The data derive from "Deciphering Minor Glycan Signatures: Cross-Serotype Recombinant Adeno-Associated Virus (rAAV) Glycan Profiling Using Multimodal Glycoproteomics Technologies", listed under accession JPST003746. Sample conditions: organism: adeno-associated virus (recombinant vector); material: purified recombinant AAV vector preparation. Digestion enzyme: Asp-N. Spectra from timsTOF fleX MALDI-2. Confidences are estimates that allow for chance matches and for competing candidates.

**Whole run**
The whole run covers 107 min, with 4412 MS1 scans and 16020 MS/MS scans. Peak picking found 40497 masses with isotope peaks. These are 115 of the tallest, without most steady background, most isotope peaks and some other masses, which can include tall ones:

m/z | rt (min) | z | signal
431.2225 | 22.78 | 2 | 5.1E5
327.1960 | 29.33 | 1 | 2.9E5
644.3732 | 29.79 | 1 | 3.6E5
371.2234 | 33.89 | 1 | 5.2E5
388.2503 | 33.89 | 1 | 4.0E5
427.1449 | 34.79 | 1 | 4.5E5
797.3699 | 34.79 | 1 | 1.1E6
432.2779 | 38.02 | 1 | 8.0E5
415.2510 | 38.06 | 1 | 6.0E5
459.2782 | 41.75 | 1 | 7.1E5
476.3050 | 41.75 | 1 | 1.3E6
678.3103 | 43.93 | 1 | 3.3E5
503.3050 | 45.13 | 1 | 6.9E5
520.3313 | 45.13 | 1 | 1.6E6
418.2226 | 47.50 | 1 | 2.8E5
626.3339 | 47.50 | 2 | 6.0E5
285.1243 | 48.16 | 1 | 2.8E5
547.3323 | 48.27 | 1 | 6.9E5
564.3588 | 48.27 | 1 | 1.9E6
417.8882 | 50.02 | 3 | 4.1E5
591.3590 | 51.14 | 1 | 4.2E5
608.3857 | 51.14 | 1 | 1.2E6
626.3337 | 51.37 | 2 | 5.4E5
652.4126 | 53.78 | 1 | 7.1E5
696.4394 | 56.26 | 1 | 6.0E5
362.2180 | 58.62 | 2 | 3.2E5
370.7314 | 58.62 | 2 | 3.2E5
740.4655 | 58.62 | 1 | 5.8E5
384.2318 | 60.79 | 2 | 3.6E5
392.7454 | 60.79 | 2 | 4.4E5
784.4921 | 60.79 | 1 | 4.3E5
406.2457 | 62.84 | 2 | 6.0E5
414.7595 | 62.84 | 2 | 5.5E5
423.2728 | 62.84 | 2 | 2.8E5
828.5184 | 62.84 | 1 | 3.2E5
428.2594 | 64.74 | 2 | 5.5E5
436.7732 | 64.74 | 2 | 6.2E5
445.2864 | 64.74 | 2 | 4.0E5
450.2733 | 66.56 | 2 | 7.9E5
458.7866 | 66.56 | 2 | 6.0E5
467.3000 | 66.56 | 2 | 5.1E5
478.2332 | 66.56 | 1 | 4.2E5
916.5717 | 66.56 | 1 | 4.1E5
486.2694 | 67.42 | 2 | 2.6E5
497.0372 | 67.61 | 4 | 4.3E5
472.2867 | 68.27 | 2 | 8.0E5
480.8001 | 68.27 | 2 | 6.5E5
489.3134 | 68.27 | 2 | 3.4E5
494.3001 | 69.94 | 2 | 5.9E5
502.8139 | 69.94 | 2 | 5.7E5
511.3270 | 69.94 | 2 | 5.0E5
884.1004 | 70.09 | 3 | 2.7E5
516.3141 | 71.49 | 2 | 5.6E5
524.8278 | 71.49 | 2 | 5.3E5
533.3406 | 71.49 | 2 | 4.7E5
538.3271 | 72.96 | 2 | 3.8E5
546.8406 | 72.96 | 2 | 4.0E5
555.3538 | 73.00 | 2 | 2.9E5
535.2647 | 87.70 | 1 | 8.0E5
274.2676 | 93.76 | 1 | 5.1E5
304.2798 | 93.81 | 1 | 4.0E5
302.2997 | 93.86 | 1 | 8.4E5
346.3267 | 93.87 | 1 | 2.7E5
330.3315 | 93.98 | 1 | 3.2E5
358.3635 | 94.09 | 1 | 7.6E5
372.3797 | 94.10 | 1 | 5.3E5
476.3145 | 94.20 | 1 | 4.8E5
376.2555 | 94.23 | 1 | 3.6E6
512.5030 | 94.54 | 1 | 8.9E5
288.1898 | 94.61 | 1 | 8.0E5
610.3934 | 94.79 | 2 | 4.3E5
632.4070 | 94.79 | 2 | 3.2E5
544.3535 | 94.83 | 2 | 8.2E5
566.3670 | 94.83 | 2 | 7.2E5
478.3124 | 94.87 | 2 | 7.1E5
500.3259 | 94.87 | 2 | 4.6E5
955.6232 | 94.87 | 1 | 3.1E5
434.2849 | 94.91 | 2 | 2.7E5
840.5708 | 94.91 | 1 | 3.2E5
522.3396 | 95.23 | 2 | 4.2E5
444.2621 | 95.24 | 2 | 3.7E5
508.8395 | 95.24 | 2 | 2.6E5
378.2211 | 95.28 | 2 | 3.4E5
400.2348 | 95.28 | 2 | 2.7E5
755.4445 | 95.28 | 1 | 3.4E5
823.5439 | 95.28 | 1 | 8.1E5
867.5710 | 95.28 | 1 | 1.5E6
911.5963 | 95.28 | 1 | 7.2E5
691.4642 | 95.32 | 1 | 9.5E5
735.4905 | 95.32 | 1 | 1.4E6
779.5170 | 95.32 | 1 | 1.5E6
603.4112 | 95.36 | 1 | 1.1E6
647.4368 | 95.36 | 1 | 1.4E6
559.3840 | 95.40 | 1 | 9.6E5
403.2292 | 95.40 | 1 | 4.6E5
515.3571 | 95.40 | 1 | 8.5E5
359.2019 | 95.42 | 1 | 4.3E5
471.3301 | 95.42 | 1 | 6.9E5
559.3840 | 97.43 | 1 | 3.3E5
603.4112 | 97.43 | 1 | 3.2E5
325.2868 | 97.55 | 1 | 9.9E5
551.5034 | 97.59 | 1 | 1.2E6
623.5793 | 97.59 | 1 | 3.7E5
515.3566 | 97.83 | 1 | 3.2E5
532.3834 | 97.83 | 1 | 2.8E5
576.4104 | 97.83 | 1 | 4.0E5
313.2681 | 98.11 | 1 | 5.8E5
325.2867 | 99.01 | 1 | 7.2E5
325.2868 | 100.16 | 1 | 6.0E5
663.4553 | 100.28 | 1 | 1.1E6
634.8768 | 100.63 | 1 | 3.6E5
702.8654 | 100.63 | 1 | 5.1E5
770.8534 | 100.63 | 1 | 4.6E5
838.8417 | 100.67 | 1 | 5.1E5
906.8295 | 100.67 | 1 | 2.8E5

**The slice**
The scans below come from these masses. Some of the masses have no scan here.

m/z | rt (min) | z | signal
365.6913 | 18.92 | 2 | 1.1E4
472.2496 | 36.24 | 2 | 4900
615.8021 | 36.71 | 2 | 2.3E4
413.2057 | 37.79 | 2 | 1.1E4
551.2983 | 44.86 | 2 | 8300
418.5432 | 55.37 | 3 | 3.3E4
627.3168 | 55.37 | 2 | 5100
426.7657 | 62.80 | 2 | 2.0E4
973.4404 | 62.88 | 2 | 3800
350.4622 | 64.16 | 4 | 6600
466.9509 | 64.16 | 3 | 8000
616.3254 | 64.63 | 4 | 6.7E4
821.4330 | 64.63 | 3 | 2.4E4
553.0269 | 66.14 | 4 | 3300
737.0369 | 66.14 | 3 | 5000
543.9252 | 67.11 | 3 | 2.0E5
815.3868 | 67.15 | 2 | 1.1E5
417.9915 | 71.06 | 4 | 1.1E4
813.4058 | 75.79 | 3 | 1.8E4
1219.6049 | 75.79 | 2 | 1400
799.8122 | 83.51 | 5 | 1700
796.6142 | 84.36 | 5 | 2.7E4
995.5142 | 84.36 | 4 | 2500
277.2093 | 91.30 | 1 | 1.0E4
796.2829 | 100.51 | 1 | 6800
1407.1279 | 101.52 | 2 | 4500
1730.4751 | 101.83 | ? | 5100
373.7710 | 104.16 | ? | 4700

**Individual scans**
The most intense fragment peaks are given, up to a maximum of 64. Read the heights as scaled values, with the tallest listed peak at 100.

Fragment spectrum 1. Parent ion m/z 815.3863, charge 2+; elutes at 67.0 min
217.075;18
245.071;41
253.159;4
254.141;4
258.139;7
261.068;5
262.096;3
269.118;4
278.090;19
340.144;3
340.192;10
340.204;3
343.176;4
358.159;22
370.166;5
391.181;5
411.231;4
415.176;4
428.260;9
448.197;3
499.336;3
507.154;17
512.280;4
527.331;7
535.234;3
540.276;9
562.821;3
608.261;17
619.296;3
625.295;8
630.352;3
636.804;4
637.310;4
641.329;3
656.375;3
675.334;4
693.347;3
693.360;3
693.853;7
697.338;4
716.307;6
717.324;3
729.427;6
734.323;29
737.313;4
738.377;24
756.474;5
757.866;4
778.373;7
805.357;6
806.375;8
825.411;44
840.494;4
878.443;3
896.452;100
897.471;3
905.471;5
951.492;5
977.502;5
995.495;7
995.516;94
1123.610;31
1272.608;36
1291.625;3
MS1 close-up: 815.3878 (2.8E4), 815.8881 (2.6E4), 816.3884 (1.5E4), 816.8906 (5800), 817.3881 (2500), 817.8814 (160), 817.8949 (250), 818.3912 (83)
Peptide call: DELC[+45.9877]KVASLRETYG
Est. probability: 0.90
Labelled peaks:
| m/z | ion |
|---|---|
| 340.144 | y3 |
| 358.159 | b3 |
| 391.181 | internal-LC[+45.9877]K |
| 428.260 | internal-ASLR |
| 507.154 | b4 |
| 608.261 | y5-NH3 |
| 625.295 | y5 |
| 636.804 | y11(2+) |
| 637.310 | b11-NH3(2+) |
| 693.347 | y12(2+) |
| 716.307 | b6-H2O |
| 734.323 | b6 |
| 738.377 | y6 |
| 757.866 | y13(2+) |
| 805.357 | b7 |
| 806.375 | parent-H2O(2+) |
| 825.411 | y7 |
| 878.443 | y8-H2O |
| 896.452 | y8 |
| 977.502 | y9-H2O |
| 995.516 | y9 |
| 1123.610 | y10 |
| 1272.608 | y11 |

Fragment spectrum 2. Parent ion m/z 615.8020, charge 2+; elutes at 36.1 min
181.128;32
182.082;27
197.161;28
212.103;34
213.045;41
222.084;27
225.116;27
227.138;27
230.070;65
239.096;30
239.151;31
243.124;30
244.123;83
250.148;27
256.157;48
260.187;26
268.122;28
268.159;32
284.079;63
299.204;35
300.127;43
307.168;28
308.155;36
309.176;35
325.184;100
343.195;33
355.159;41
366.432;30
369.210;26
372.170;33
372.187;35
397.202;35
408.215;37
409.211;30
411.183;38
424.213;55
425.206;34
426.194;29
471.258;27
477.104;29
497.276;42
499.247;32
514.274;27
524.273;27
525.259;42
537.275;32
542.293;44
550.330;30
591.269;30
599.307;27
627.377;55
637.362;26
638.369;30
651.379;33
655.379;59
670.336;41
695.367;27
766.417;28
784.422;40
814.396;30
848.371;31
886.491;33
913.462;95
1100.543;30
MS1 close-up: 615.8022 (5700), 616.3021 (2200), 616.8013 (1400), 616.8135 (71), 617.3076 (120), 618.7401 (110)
Peptide call: DKVQALEEANN
Est. probability: 0.99
Labelled peaks:
| m/z | ion |
|---|---|
| 325.184 | b3-H2O |
| 343.195 | b3 |
| 471.258 | b4 |
| 542.293 | b5 |
| 637.362 | b6-H2O |
| 655.379 | b6 |
| 766.417 | b7-H2O |
| 784.422 | b7 |
| 913.462 | b8 |

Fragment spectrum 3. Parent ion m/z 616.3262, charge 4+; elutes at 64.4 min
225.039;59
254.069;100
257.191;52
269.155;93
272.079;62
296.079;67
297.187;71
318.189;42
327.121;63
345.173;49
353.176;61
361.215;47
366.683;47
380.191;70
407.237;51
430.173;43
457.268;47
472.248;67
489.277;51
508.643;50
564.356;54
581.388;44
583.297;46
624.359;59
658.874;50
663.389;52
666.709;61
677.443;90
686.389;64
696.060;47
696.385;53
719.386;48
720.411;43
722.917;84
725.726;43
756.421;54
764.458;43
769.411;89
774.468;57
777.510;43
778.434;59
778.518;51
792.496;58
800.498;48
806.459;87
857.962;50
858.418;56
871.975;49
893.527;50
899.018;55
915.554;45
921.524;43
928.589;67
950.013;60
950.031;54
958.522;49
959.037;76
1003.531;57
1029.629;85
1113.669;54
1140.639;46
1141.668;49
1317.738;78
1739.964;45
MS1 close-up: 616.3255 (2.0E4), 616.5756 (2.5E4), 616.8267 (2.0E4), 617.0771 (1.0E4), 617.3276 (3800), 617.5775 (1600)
Peptide call: DSSSGIGKTGQQPAKKRLNFGQTG
Est. probability: 0.90
Labelled peaks:
| m/z | ion |
|---|---|
| 366.683 | b8(2+) |
| 407.237 | y11(3+) |
| 658.874 | y12(2+) |
| 696.060 | y20(3+) |
| 722.917 | y13(2+) |
| 778.434 | y14-NH3(2+) |
| 806.459 | y15-H2O(2+) |
| 921.524 | y17-NH3(2+) |
| 950.013 | y18-NH3(2+) |
| 958.522 | y18(2+) |
| 1003.531 | y9-NH3 |

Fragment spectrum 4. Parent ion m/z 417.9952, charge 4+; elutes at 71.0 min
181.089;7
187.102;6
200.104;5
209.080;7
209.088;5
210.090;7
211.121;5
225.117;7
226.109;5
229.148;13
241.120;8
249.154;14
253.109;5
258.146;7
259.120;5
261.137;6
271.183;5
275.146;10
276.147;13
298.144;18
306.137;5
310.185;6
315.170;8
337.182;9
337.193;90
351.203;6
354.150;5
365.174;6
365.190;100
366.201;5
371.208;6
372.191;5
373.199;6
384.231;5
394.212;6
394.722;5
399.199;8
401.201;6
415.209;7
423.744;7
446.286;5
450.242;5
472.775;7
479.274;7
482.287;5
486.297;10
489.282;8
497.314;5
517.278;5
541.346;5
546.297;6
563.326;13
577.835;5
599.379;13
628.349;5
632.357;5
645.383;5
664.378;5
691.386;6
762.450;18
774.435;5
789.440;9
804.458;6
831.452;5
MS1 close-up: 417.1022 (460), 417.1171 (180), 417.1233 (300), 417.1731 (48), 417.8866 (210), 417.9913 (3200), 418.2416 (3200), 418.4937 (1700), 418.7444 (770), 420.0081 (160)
Peptide call: EPRPIGTRYLTRPL
Est. probability: 0.60
Not ruled out: other 0.40
Labelled peaks:
| m/z | ion |
|---|---|
| 209.088 | b2-H2O |
| 365.190 | b3-H2O |
| 486.297 | y4 |
| 599.379 | y5 |
| 632.357 | b6-H2O |
| 762.450 | y6 |

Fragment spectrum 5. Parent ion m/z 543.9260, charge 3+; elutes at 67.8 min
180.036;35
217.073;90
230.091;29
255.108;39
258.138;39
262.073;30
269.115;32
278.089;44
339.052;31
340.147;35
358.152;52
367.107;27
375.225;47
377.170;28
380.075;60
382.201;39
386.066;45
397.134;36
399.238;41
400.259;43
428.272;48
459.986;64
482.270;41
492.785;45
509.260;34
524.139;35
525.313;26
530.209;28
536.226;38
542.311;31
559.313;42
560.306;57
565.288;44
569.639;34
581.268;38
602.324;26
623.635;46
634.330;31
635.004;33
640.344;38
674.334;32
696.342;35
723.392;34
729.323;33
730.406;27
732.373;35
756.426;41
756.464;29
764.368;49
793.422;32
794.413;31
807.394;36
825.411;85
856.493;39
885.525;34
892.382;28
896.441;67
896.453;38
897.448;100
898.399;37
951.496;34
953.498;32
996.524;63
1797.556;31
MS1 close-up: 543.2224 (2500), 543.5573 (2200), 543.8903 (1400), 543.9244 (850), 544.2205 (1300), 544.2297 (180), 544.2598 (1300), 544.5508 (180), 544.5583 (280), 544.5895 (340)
The same neutral mass as scan 1, in a different charge state. Shared peaks include that scan's y3, y7 and y8.
Peptide call: DELC[+45.9877]KVASLRETYG
Est. probability: 0.90
Labelled peaks:
| m/z | ion |
|---|---|
| 340.147 | y3 |
| 696.342 | b12(2+) |
| 807.394 | y7-H2O |
| 825.411 | y7 |
| 892.382 | b8 |
| 896.453 | y8 |

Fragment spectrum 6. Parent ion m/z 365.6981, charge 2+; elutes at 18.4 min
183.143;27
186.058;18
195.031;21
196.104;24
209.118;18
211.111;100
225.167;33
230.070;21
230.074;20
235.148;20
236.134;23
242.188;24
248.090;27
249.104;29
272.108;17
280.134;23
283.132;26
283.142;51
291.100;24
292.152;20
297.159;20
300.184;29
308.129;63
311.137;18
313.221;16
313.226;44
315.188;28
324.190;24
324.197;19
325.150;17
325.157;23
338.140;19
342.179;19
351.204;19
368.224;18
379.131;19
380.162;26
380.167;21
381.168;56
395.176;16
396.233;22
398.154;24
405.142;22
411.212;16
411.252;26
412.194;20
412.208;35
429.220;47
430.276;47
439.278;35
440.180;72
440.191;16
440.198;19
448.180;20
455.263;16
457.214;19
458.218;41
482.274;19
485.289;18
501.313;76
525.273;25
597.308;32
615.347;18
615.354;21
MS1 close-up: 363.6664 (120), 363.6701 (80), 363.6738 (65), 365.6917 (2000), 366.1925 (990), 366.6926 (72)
Peptide call: DNARLAA
Est. probability: 0.90
Labelled peaks:
| m/z | ion |
|---|---|
| 230.074 | b2 |
| 429.220 | a4 |
| 430.276 | y4 |
| 440.191 | b4-NH3 |
| 457.214 | b4 |
| 501.313 | y5 |
| 615.354 | y6 |

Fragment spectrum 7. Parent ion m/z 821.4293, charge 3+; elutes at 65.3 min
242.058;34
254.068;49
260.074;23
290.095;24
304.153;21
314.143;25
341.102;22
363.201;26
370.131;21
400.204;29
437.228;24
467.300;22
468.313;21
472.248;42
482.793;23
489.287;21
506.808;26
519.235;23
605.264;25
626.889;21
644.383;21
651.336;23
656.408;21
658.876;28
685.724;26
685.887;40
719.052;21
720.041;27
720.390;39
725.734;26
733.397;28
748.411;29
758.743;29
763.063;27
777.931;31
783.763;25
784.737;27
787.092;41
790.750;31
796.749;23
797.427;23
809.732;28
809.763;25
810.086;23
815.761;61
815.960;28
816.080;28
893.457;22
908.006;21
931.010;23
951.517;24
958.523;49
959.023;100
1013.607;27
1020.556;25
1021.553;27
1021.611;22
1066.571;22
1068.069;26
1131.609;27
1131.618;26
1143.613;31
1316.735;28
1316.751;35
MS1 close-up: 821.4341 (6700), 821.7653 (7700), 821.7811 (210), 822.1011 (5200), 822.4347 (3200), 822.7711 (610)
Peptide call: DSSSGIGKTGQQPAKKRLNFGQTG
Est. probability: 0.60
Not ruled out: other 0.40
Labelled peaks:
| m/z | ion |
|---|---|
| 290.095 | b3 |
| 605.264 | y6-H2O |
| 658.876 | y12(2+) |
| 777.931 | y14-H2O(2+) |
| 815.761 | parent-NH3(3+) |
| 958.523 | y18(2+) |
| 959.023 | y18(2+) 13C |
| 1020.556 | y9 |
| 1021.553 | y9 13C |
| 1131.618 | y10-NH3 |
| 1143.613 | b22(2+) |
| 1316.751 | y12 |

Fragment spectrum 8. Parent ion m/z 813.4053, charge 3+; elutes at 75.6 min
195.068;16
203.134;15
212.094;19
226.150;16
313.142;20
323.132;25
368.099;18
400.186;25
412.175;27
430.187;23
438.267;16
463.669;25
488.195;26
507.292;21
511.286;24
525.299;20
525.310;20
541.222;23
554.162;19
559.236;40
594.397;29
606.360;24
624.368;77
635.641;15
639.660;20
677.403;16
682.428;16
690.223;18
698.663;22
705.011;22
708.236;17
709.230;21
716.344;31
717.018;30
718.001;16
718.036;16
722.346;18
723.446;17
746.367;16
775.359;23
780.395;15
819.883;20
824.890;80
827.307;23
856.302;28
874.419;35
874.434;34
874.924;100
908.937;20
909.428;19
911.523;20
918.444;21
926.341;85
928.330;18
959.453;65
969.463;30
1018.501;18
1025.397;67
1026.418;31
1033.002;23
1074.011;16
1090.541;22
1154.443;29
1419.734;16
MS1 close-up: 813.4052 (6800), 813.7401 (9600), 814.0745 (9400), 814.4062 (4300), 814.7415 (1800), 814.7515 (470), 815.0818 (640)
Peptide call: DDKEAC[+45.9877]FAVEGPKLVVSTQTALA
Est. probability: 0.90
Labelled peaks:
| m/z | ion |
|---|---|
| 463.669 | b8(2+) |
| 488.195 | b4 |
| 541.222 | b5-H2O |
| 559.236 | b5 |
| 690.223 | b6-H2O |
| 708.236 | b6 |
| 775.359 | b14(2+) |
| 824.890 | b15(2+) |
| 874.419 | b16(2+) |
| 908.937 | b17-H2O(2+) |
| 909.428 | b17-NH3(2+) |
| 926.341 | b8 |
| 959.453 | b18-H2O(2+) |
| 1025.397 | b9 |
| 1074.011 | b20-H2O(2+) |
| 1154.443 | b10 |

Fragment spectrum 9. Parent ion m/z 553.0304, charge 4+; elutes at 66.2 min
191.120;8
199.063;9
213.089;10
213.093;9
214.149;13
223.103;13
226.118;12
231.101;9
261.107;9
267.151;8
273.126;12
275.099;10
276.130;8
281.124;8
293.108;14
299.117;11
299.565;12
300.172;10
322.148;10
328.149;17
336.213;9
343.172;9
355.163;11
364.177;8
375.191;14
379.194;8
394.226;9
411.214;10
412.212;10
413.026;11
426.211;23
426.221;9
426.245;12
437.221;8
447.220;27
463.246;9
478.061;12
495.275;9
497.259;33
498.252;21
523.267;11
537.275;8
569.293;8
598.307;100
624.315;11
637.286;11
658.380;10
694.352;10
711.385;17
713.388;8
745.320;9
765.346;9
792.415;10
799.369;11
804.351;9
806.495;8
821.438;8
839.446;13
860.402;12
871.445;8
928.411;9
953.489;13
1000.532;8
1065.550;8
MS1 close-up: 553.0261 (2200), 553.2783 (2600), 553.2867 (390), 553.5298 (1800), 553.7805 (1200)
Peptide call: ESLYQSKYEELQITAGRHG
Est. probability: 0.90
Labelled peaks:
| m/z | ion |
|---|---|
| 426.221 | y4 |
| 497.259 | y5 |
| 598.307 | y6 |
| 694.352 | y7-NH3 |
| 711.385 | y7 |
| 821.438 | y8-H2O |
| 839.446 | y8 |

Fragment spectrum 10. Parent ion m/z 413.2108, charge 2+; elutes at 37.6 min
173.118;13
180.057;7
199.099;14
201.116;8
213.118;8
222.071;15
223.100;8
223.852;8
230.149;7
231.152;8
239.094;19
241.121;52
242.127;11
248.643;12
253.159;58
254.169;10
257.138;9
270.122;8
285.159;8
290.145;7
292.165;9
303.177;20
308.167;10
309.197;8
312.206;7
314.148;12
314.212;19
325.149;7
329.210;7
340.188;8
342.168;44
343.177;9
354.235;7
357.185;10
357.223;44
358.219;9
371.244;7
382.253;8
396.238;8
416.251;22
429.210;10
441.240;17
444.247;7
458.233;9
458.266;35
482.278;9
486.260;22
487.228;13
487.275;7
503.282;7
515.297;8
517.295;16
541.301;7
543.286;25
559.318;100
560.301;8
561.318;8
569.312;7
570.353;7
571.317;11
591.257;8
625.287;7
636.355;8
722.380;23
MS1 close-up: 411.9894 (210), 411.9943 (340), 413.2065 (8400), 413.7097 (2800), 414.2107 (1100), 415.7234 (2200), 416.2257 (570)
Peptide call: SLRETYG
Est. probability: 0.30
Not ruled out: other 0.70
Labelled peaks:
| m/z | ion |
|---|---|
| 285.159 | b5-H2O(2+) |
| 357.223 | b3 |
| 486.260 | b4 |
| 569.312 | b5-H2O |
| 625.287 | y5 |

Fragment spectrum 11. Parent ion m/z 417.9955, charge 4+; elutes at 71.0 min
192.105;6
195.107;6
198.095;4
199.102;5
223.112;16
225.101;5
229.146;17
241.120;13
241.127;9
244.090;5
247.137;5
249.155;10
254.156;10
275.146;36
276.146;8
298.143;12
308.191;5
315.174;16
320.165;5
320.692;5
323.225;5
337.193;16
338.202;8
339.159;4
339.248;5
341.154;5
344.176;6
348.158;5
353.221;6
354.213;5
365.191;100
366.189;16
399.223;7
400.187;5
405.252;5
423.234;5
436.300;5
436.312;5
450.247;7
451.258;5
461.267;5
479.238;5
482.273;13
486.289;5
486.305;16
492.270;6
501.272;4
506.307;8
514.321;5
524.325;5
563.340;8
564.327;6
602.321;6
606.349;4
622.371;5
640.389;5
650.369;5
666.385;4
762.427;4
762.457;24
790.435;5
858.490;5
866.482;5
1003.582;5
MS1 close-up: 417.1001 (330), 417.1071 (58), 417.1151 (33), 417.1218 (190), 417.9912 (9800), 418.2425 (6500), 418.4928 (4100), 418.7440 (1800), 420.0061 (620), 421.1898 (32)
Peptide call: EPRPIGTRYLTRPL
Est. probability: 0.60
Not ruled out: other 0.40
Labelled peaks:
| m/z | ion |
|---|---|
| 192.105 | b3(2+) |
| 365.191 | b3-H2O |
| 451.258 | y7-NH3(2+) |
| 486.305 | y4 |
| 622.371 | a6 |
| 650.369 | b6 |
| 762.457 | y6 |

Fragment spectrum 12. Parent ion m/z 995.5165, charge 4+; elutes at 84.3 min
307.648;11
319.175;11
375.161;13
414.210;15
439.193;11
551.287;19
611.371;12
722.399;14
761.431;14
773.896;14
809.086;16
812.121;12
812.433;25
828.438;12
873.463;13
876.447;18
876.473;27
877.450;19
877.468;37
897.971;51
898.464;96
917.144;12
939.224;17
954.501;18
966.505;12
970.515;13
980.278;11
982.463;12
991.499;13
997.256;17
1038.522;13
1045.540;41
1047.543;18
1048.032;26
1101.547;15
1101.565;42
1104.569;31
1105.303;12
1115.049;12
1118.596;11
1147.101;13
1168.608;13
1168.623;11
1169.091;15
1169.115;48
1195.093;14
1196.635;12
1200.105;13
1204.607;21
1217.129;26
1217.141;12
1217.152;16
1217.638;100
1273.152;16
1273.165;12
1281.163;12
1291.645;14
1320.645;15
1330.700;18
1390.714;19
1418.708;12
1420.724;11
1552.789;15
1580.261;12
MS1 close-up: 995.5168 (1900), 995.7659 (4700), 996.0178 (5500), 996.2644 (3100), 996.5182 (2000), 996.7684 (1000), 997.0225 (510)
Peptide call: DLLFSRGSPAGMSVQPKNWLPGPC[+45.9877]YRQQRVSKTKT
Est. probability: 0.90
Labelled peaks:
| m/z | ion |
|---|---|
| 414.210 | internal-NWL |
| 551.287 | b11(2+) |
| 773.896 | b15(2+) |
| 876.447 | b8 |
| 877.450 | b17-H2O(2+) |
| 897.971 | y15(2+) |
| 954.501 | y16(2+) |
| 1038.522 | y17-H2O(2+) |
| 1047.543 | y17(2+) |
| 1101.565 | b11 |
| 1104.569 | y18(2+) |
| 1168.608 | y19(2+) |
| 1217.141 | y20(2+) |
| 1281.163 | y21(2+) |
| 1330.700 | y22(2+) |
| 1390.714 | a14 |
| 1418.708 | b14 |

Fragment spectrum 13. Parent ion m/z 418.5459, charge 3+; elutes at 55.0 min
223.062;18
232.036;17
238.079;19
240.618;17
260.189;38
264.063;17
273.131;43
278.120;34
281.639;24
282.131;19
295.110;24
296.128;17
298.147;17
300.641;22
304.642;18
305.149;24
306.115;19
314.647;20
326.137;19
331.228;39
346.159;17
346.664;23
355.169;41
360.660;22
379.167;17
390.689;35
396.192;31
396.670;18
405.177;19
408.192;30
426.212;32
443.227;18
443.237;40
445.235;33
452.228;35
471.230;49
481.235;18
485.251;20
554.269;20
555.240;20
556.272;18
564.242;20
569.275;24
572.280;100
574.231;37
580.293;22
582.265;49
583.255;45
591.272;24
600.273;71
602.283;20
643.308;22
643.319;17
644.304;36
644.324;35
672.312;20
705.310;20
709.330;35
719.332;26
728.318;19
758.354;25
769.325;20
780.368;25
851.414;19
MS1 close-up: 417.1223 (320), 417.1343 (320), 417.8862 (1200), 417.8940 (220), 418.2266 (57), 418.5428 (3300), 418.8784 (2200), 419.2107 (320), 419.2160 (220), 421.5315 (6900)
Peptide call: DAEQRGEHALK
Est. probability: 0.45
Not ruled out: other 0.55
Labelled peaks:
| m/z | ion |
|---|---|
| 300.641 | b5(2+) |
| 331.228 | y3 |
| 554.269 | b10(2+) |
| 572.280 | a5 |
| 582.265 | b5-H2O |
| 583.255 | b5-NH3 |
| 600.273 | b5 |
| 769.325 | b7-NH3 |

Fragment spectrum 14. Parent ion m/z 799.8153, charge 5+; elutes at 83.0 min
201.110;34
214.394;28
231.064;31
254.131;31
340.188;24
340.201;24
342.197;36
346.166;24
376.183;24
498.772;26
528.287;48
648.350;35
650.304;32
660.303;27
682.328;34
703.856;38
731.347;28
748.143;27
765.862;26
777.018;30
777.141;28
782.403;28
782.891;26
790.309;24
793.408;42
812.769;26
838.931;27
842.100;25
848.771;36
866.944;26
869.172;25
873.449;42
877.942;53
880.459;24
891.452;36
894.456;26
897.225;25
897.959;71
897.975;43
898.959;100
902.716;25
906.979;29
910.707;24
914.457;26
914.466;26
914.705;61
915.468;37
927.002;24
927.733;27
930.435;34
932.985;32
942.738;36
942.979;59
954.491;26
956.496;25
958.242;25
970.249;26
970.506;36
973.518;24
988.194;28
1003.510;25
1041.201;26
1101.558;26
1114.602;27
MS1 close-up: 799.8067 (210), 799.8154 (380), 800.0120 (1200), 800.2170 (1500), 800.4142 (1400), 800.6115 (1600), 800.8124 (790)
Against scan 12, this peptide measures about 16.00 Da heavier. Shared peaks include scan 12's b11, y15(2+) and y16(2+).
Peptide call: DLLFSRGSPAGM[+15.9949]SVQPKNWLPGPC[+45.9877]YRQQRVSKTKT
Est. probability: 0.55
Not ruled out: other 0.45
Labelled peaks:
| m/z | ion |
|---|---|
| 342.197 | b3 |
| 894.456 | b17(2+) |
| 897.959 | y15(2+) |
| 942.979 | b18-NH3(2+) |
| 954.491 | y16(2+) |
| 956.496 | b9-NH3 |
| 973.518 | b9 |
| 1101.558 | b11 |

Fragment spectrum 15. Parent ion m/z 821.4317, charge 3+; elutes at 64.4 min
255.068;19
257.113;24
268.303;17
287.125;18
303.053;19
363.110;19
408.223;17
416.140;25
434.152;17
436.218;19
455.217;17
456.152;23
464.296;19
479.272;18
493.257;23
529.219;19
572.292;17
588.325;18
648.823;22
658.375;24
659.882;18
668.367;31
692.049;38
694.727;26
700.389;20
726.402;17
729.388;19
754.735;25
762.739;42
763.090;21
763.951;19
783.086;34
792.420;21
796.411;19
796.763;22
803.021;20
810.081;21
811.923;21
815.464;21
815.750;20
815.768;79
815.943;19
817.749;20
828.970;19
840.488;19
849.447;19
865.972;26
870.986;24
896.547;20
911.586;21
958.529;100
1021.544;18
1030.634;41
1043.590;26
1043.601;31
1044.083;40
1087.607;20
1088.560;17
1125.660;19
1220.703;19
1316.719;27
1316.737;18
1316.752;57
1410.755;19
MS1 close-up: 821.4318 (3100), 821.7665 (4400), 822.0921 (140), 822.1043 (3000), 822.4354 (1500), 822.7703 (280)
Peptide call: DSSSGIGKTGQQPAKKRLNFGQTG
Est. probability: 0.60
Not ruled out: other 0.40
Labelled peaks:
| m/z | ion |
|---|---|
| 416.140 | b5-H2O |
| 434.152 | b5 |
| 529.219 | b6-H2O |
| 648.823 | b14-H2O(2+) |
| 783.086 | y23(3+) |
| 815.750 | parent-NH3(3+) |
| 865.972 | y16(2+) |
| 958.529 | y18(2+) |
| 1043.590 | y20(2+) |
| 1044.083 | y20(2+) 13C |
| 1316.737 | y12 |

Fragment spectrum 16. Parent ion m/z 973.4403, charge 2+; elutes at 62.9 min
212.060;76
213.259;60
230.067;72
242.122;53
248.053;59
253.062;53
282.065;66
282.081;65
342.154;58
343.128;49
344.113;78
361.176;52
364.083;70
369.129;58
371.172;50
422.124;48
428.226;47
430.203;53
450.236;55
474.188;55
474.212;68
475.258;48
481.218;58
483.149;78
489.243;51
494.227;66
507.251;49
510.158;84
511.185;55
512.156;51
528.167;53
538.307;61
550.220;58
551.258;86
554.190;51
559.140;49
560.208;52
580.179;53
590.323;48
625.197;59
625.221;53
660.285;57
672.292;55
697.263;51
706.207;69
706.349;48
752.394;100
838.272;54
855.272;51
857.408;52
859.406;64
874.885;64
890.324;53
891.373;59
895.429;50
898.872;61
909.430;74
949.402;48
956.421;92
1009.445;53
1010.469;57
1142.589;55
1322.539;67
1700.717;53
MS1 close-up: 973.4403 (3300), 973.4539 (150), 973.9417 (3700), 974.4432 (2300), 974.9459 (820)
Peptide call: DNNNSNFTWTGASKYNL
Est. probability: 0.45
Not ruled out: other 0.55
Labelled peaks:
| m/z | ion |
|---|---|
| 528.167 | b5-NH3 |
| 752.394 | y7 |
| 890.324 | b8-NH3 |
| 898.872 | b16-H2O(2+) |
| 1322.539 | b12 |
| 1700.717 | b15 |

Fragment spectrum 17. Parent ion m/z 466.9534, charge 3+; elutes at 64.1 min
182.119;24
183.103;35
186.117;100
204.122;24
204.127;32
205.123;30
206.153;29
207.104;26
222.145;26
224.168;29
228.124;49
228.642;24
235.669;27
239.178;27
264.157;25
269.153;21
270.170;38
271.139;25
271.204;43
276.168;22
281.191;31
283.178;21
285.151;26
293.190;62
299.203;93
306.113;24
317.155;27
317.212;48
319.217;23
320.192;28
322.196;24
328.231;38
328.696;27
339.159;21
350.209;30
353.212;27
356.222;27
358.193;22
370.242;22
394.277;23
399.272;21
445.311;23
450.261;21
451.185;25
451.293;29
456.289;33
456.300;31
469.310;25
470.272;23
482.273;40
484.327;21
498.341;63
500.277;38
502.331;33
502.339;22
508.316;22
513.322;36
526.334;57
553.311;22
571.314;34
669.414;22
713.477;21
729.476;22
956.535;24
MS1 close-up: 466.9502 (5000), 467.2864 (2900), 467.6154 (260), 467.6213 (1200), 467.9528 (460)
Peptide call: DGAKKAVGGLGKLGK
Est. probability: 0.90
Labelled peaks:
| m/z | ion |
|---|---|
| 299.203 | y3-H2O |
| 317.212 | y3 |
| 445.311 | y4 |
| 482.273 | b5-H2O |
| 500.277 | b5 |
| 502.331 | y5 |
| 553.311 | b6-H2O |
| 571.314 | b6 |

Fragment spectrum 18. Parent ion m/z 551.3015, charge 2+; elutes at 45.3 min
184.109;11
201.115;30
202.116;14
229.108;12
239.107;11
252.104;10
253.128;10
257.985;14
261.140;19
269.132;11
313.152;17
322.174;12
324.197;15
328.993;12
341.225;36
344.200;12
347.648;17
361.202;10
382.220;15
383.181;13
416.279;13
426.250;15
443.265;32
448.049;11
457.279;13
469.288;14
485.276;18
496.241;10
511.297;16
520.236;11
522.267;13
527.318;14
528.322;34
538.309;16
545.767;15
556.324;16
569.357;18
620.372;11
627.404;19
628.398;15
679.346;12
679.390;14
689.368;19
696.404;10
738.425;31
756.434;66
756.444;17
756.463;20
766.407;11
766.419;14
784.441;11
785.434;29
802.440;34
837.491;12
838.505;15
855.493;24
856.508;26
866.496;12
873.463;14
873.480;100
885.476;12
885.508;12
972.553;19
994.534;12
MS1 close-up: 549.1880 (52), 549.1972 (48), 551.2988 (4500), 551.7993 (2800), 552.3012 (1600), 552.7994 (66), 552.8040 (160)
Peptide call: EVALRQSVEA
Est. probability: 0.99
Labelled peaks:
| m/z | ion |
|---|---|
| 679.390 | b6-H2O |
| 689.368 | y6 |
| 756.444 | a7 |
| 766.419 | b7-H2O |
| 784.441 | b7 |
| 785.434 | y7-NH3 |
| 802.440 | y7 |
| 873.480 | y8 |
| 972.553 | y9 |
| 994.534 | b9-H2O |

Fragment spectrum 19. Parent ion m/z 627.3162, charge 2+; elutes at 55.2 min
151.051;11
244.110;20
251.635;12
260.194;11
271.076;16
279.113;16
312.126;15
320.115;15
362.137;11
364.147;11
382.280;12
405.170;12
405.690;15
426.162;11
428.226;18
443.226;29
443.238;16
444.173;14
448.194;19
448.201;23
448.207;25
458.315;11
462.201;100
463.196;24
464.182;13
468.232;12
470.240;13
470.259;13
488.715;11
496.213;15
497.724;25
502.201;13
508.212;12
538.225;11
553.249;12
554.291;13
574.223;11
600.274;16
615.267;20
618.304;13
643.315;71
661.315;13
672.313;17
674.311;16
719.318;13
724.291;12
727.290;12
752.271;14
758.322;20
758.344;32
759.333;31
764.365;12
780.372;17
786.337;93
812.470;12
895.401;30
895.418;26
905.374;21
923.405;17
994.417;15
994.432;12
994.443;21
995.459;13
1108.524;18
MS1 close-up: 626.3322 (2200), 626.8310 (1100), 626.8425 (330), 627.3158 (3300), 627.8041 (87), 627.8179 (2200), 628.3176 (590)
Peptide call: DAEQRGEHALK
Est. probability: 0.85
Not ruled out: DAEQRGEHAIK 0.05
Mass alone cannot separate the I and L versions.
Labelled peaks (top candidate):
| m/z | ion |
|---|---|
| 260.194 | y2 |
| 426.162 | b4-H2O |
| 444.173 | b4 |
| 462.201 | b8(2+) |
| 488.715 | b9-H2O(2+) |
| 497.724 | b9(2+) |
| 600.274 | b5 |
| 618.304 | parent-H2O(2+) |
| 758.344 | a7 |
| 786.337 | b7 |
| 895.401 | a8 |
| 923.405 | b8 |
| 994.432 | b9 |

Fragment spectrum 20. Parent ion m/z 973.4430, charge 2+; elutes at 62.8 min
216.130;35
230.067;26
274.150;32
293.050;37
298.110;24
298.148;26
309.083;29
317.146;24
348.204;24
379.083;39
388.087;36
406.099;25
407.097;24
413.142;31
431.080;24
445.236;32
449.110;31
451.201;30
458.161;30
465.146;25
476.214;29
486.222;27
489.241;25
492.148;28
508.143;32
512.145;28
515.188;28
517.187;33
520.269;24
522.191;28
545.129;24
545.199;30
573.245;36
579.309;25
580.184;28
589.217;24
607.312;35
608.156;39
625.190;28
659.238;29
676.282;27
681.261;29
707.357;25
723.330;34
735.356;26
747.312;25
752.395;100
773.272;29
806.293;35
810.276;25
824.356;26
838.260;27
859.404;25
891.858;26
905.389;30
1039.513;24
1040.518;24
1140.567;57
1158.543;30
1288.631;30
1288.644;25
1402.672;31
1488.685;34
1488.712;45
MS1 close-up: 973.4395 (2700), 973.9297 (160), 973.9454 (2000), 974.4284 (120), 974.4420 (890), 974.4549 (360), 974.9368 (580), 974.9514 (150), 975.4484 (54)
Peptide call: DNNNSNFTWTGASKYNL
Est. probability: 0.80
Not ruled out: other 0.20
Labelled peaks:
| m/z | ion |
|---|---|
| 317.146 | internal-TGAS |
| 458.161 | b4 |
| 520.269 | y9(2+) |
| 545.199 | b5 |
| 607.312 | y5-NH3 |
| 659.238 | b6 |
| 735.356 | y7-NH3 |
| 752.395 | y7 |
| 806.293 | b7 |
| 1039.513 | y9 |
| 1040.518 | y9 13C |
| 1140.567 | y10 |
| 1488.712 | y13 |

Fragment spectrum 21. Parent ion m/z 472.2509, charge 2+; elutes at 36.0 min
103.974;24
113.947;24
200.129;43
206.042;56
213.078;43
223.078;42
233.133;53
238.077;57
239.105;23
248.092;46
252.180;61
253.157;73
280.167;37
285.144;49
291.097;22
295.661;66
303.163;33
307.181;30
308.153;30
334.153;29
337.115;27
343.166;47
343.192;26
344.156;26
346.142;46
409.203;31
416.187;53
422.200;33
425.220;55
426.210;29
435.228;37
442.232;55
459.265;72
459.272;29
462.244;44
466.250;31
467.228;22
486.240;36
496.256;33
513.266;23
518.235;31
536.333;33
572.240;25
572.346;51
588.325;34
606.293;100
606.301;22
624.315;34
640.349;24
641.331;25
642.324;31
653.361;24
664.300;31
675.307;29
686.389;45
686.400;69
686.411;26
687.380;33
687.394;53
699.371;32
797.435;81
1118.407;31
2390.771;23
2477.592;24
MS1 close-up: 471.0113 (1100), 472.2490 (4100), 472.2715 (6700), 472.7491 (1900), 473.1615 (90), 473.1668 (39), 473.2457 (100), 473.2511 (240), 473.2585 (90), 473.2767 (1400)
Peptide call: EQNLRQGV
Est. probability: 0.85
Not ruled out: other 0.15
Labelled peaks:
| m/z | ion |
|---|---|
| 303.163 | y3 |
| 344.156 | a3 |
| 442.232 | y4-NH3 |
| 459.265 | y4 |
| 572.346 | y5 |
| 641.331 | b5 |
| 686.389 | y6 |

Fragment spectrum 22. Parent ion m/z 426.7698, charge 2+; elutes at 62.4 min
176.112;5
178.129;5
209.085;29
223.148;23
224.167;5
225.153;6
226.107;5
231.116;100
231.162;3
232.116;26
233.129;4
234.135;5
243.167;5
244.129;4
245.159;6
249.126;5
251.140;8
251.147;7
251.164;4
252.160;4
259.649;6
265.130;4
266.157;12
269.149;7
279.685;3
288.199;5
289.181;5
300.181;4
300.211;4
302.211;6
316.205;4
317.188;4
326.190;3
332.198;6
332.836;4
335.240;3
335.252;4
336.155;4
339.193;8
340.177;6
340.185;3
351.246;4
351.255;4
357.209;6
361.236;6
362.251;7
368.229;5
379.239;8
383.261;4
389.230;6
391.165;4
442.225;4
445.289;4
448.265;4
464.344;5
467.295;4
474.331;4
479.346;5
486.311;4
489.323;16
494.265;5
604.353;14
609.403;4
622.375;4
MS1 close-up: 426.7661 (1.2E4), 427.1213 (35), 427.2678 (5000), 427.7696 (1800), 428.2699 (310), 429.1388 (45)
Peptide call: DKLKHLV
Est. probability: 0.80
Not ruled out: other 0.20
Labelled peaks:
| m/z | ion |
|---|---|
| 244.129 | b2 |
| 340.185 | b3-NH3 |
| 357.209 | b3 |
| 368.229 | y3 |
| 467.295 | b4-H2O |
| 604.353 | b5-H2O |
| 609.403 | y5 |
| 622.375 | b5 |

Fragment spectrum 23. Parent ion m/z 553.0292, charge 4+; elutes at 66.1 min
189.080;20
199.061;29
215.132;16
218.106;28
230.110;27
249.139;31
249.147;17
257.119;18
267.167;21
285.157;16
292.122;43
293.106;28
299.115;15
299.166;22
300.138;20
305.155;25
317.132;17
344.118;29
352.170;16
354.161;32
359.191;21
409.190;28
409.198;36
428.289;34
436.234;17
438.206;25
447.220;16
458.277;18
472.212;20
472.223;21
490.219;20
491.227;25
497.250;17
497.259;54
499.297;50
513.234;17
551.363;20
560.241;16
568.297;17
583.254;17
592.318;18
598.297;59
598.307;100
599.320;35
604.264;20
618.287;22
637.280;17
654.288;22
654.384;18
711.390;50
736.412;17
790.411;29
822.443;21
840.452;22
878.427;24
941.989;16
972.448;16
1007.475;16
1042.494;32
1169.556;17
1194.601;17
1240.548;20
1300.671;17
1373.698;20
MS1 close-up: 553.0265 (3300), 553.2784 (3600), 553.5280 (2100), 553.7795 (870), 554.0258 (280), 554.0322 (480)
The same precursor as scan 9 and at about the same time. The peaks in common include scan 9's y5, y6 and y7.
Peptide call: ESLYQSKYEELQITAGRHG
Est. probability: 0.60
Not ruled out: other 0.40
Labelled peaks:
| m/z | ion |
|---|---|
| 352.170 | y3-NH3 |
| 409.198 | y4-NH3 |
| 497.259 | y5 |
| 598.307 | y6 |
| 604.264 | b5-NH3 |
| 711.390 | y7 |
| 1240.548 | b10-NH3 |
| 1373.698 | y12 |

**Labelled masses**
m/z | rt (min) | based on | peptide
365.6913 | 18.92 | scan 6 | DNARLAA
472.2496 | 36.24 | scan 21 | EQNLRQGV
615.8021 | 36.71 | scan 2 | DKVQALEEANN
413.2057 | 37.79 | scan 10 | SLRETYG (only a guess)
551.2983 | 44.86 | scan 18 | EVALRQSVEA
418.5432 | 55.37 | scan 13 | DAEQRGEHALK (only a guess)
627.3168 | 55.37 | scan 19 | DAEQRGEHALK
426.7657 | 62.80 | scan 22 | DKLKHLV (uncertain)
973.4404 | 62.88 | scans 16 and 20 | DNNNSNFTWTGASKYNL (uncertain)
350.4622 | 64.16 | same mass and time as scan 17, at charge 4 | DGAKKAVGGLGKLGK
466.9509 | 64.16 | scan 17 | DGAKKAVGGLGKLGK
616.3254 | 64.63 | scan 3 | DSSSGIGKTGQQPAKKRLNFGQTG
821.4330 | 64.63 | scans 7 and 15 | DSSSGIGKTGQQPAKKRLNFGQTG (uncertain)
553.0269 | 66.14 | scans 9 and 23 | ESLYQSKYEELQITAGRHG
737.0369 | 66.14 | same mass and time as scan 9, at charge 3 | ESLYQSKYEELQITAGRHG
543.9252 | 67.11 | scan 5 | DELC[+45.9877]KVASLRETYG
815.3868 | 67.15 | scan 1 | DELC[+45.9877]KVASLRETYG
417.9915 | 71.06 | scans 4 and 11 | EPRPIGTRYLTRPL (uncertain)
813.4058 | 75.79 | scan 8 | DDKEAC[+45.9877]FAVEGPKLVVSTQTALA
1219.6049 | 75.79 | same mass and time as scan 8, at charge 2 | DDKEAC[+45.9877]FAVEGPKLVVSTQTALA
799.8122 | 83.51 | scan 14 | DLLFSRGSPAGM[+15.9949]SVQPKNWLPGPC[+45.9877]YRQQRVSKTKT (uncertain)
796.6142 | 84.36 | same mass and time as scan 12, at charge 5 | DLLFSRGSPAGMSVQPKNWLPGPC[+45.9877]YRQQRVSKTKT
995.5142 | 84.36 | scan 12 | DLLFSRGSPAGMSVQPKNWLPGPC[+45.9877]YRQQRVSKTKT
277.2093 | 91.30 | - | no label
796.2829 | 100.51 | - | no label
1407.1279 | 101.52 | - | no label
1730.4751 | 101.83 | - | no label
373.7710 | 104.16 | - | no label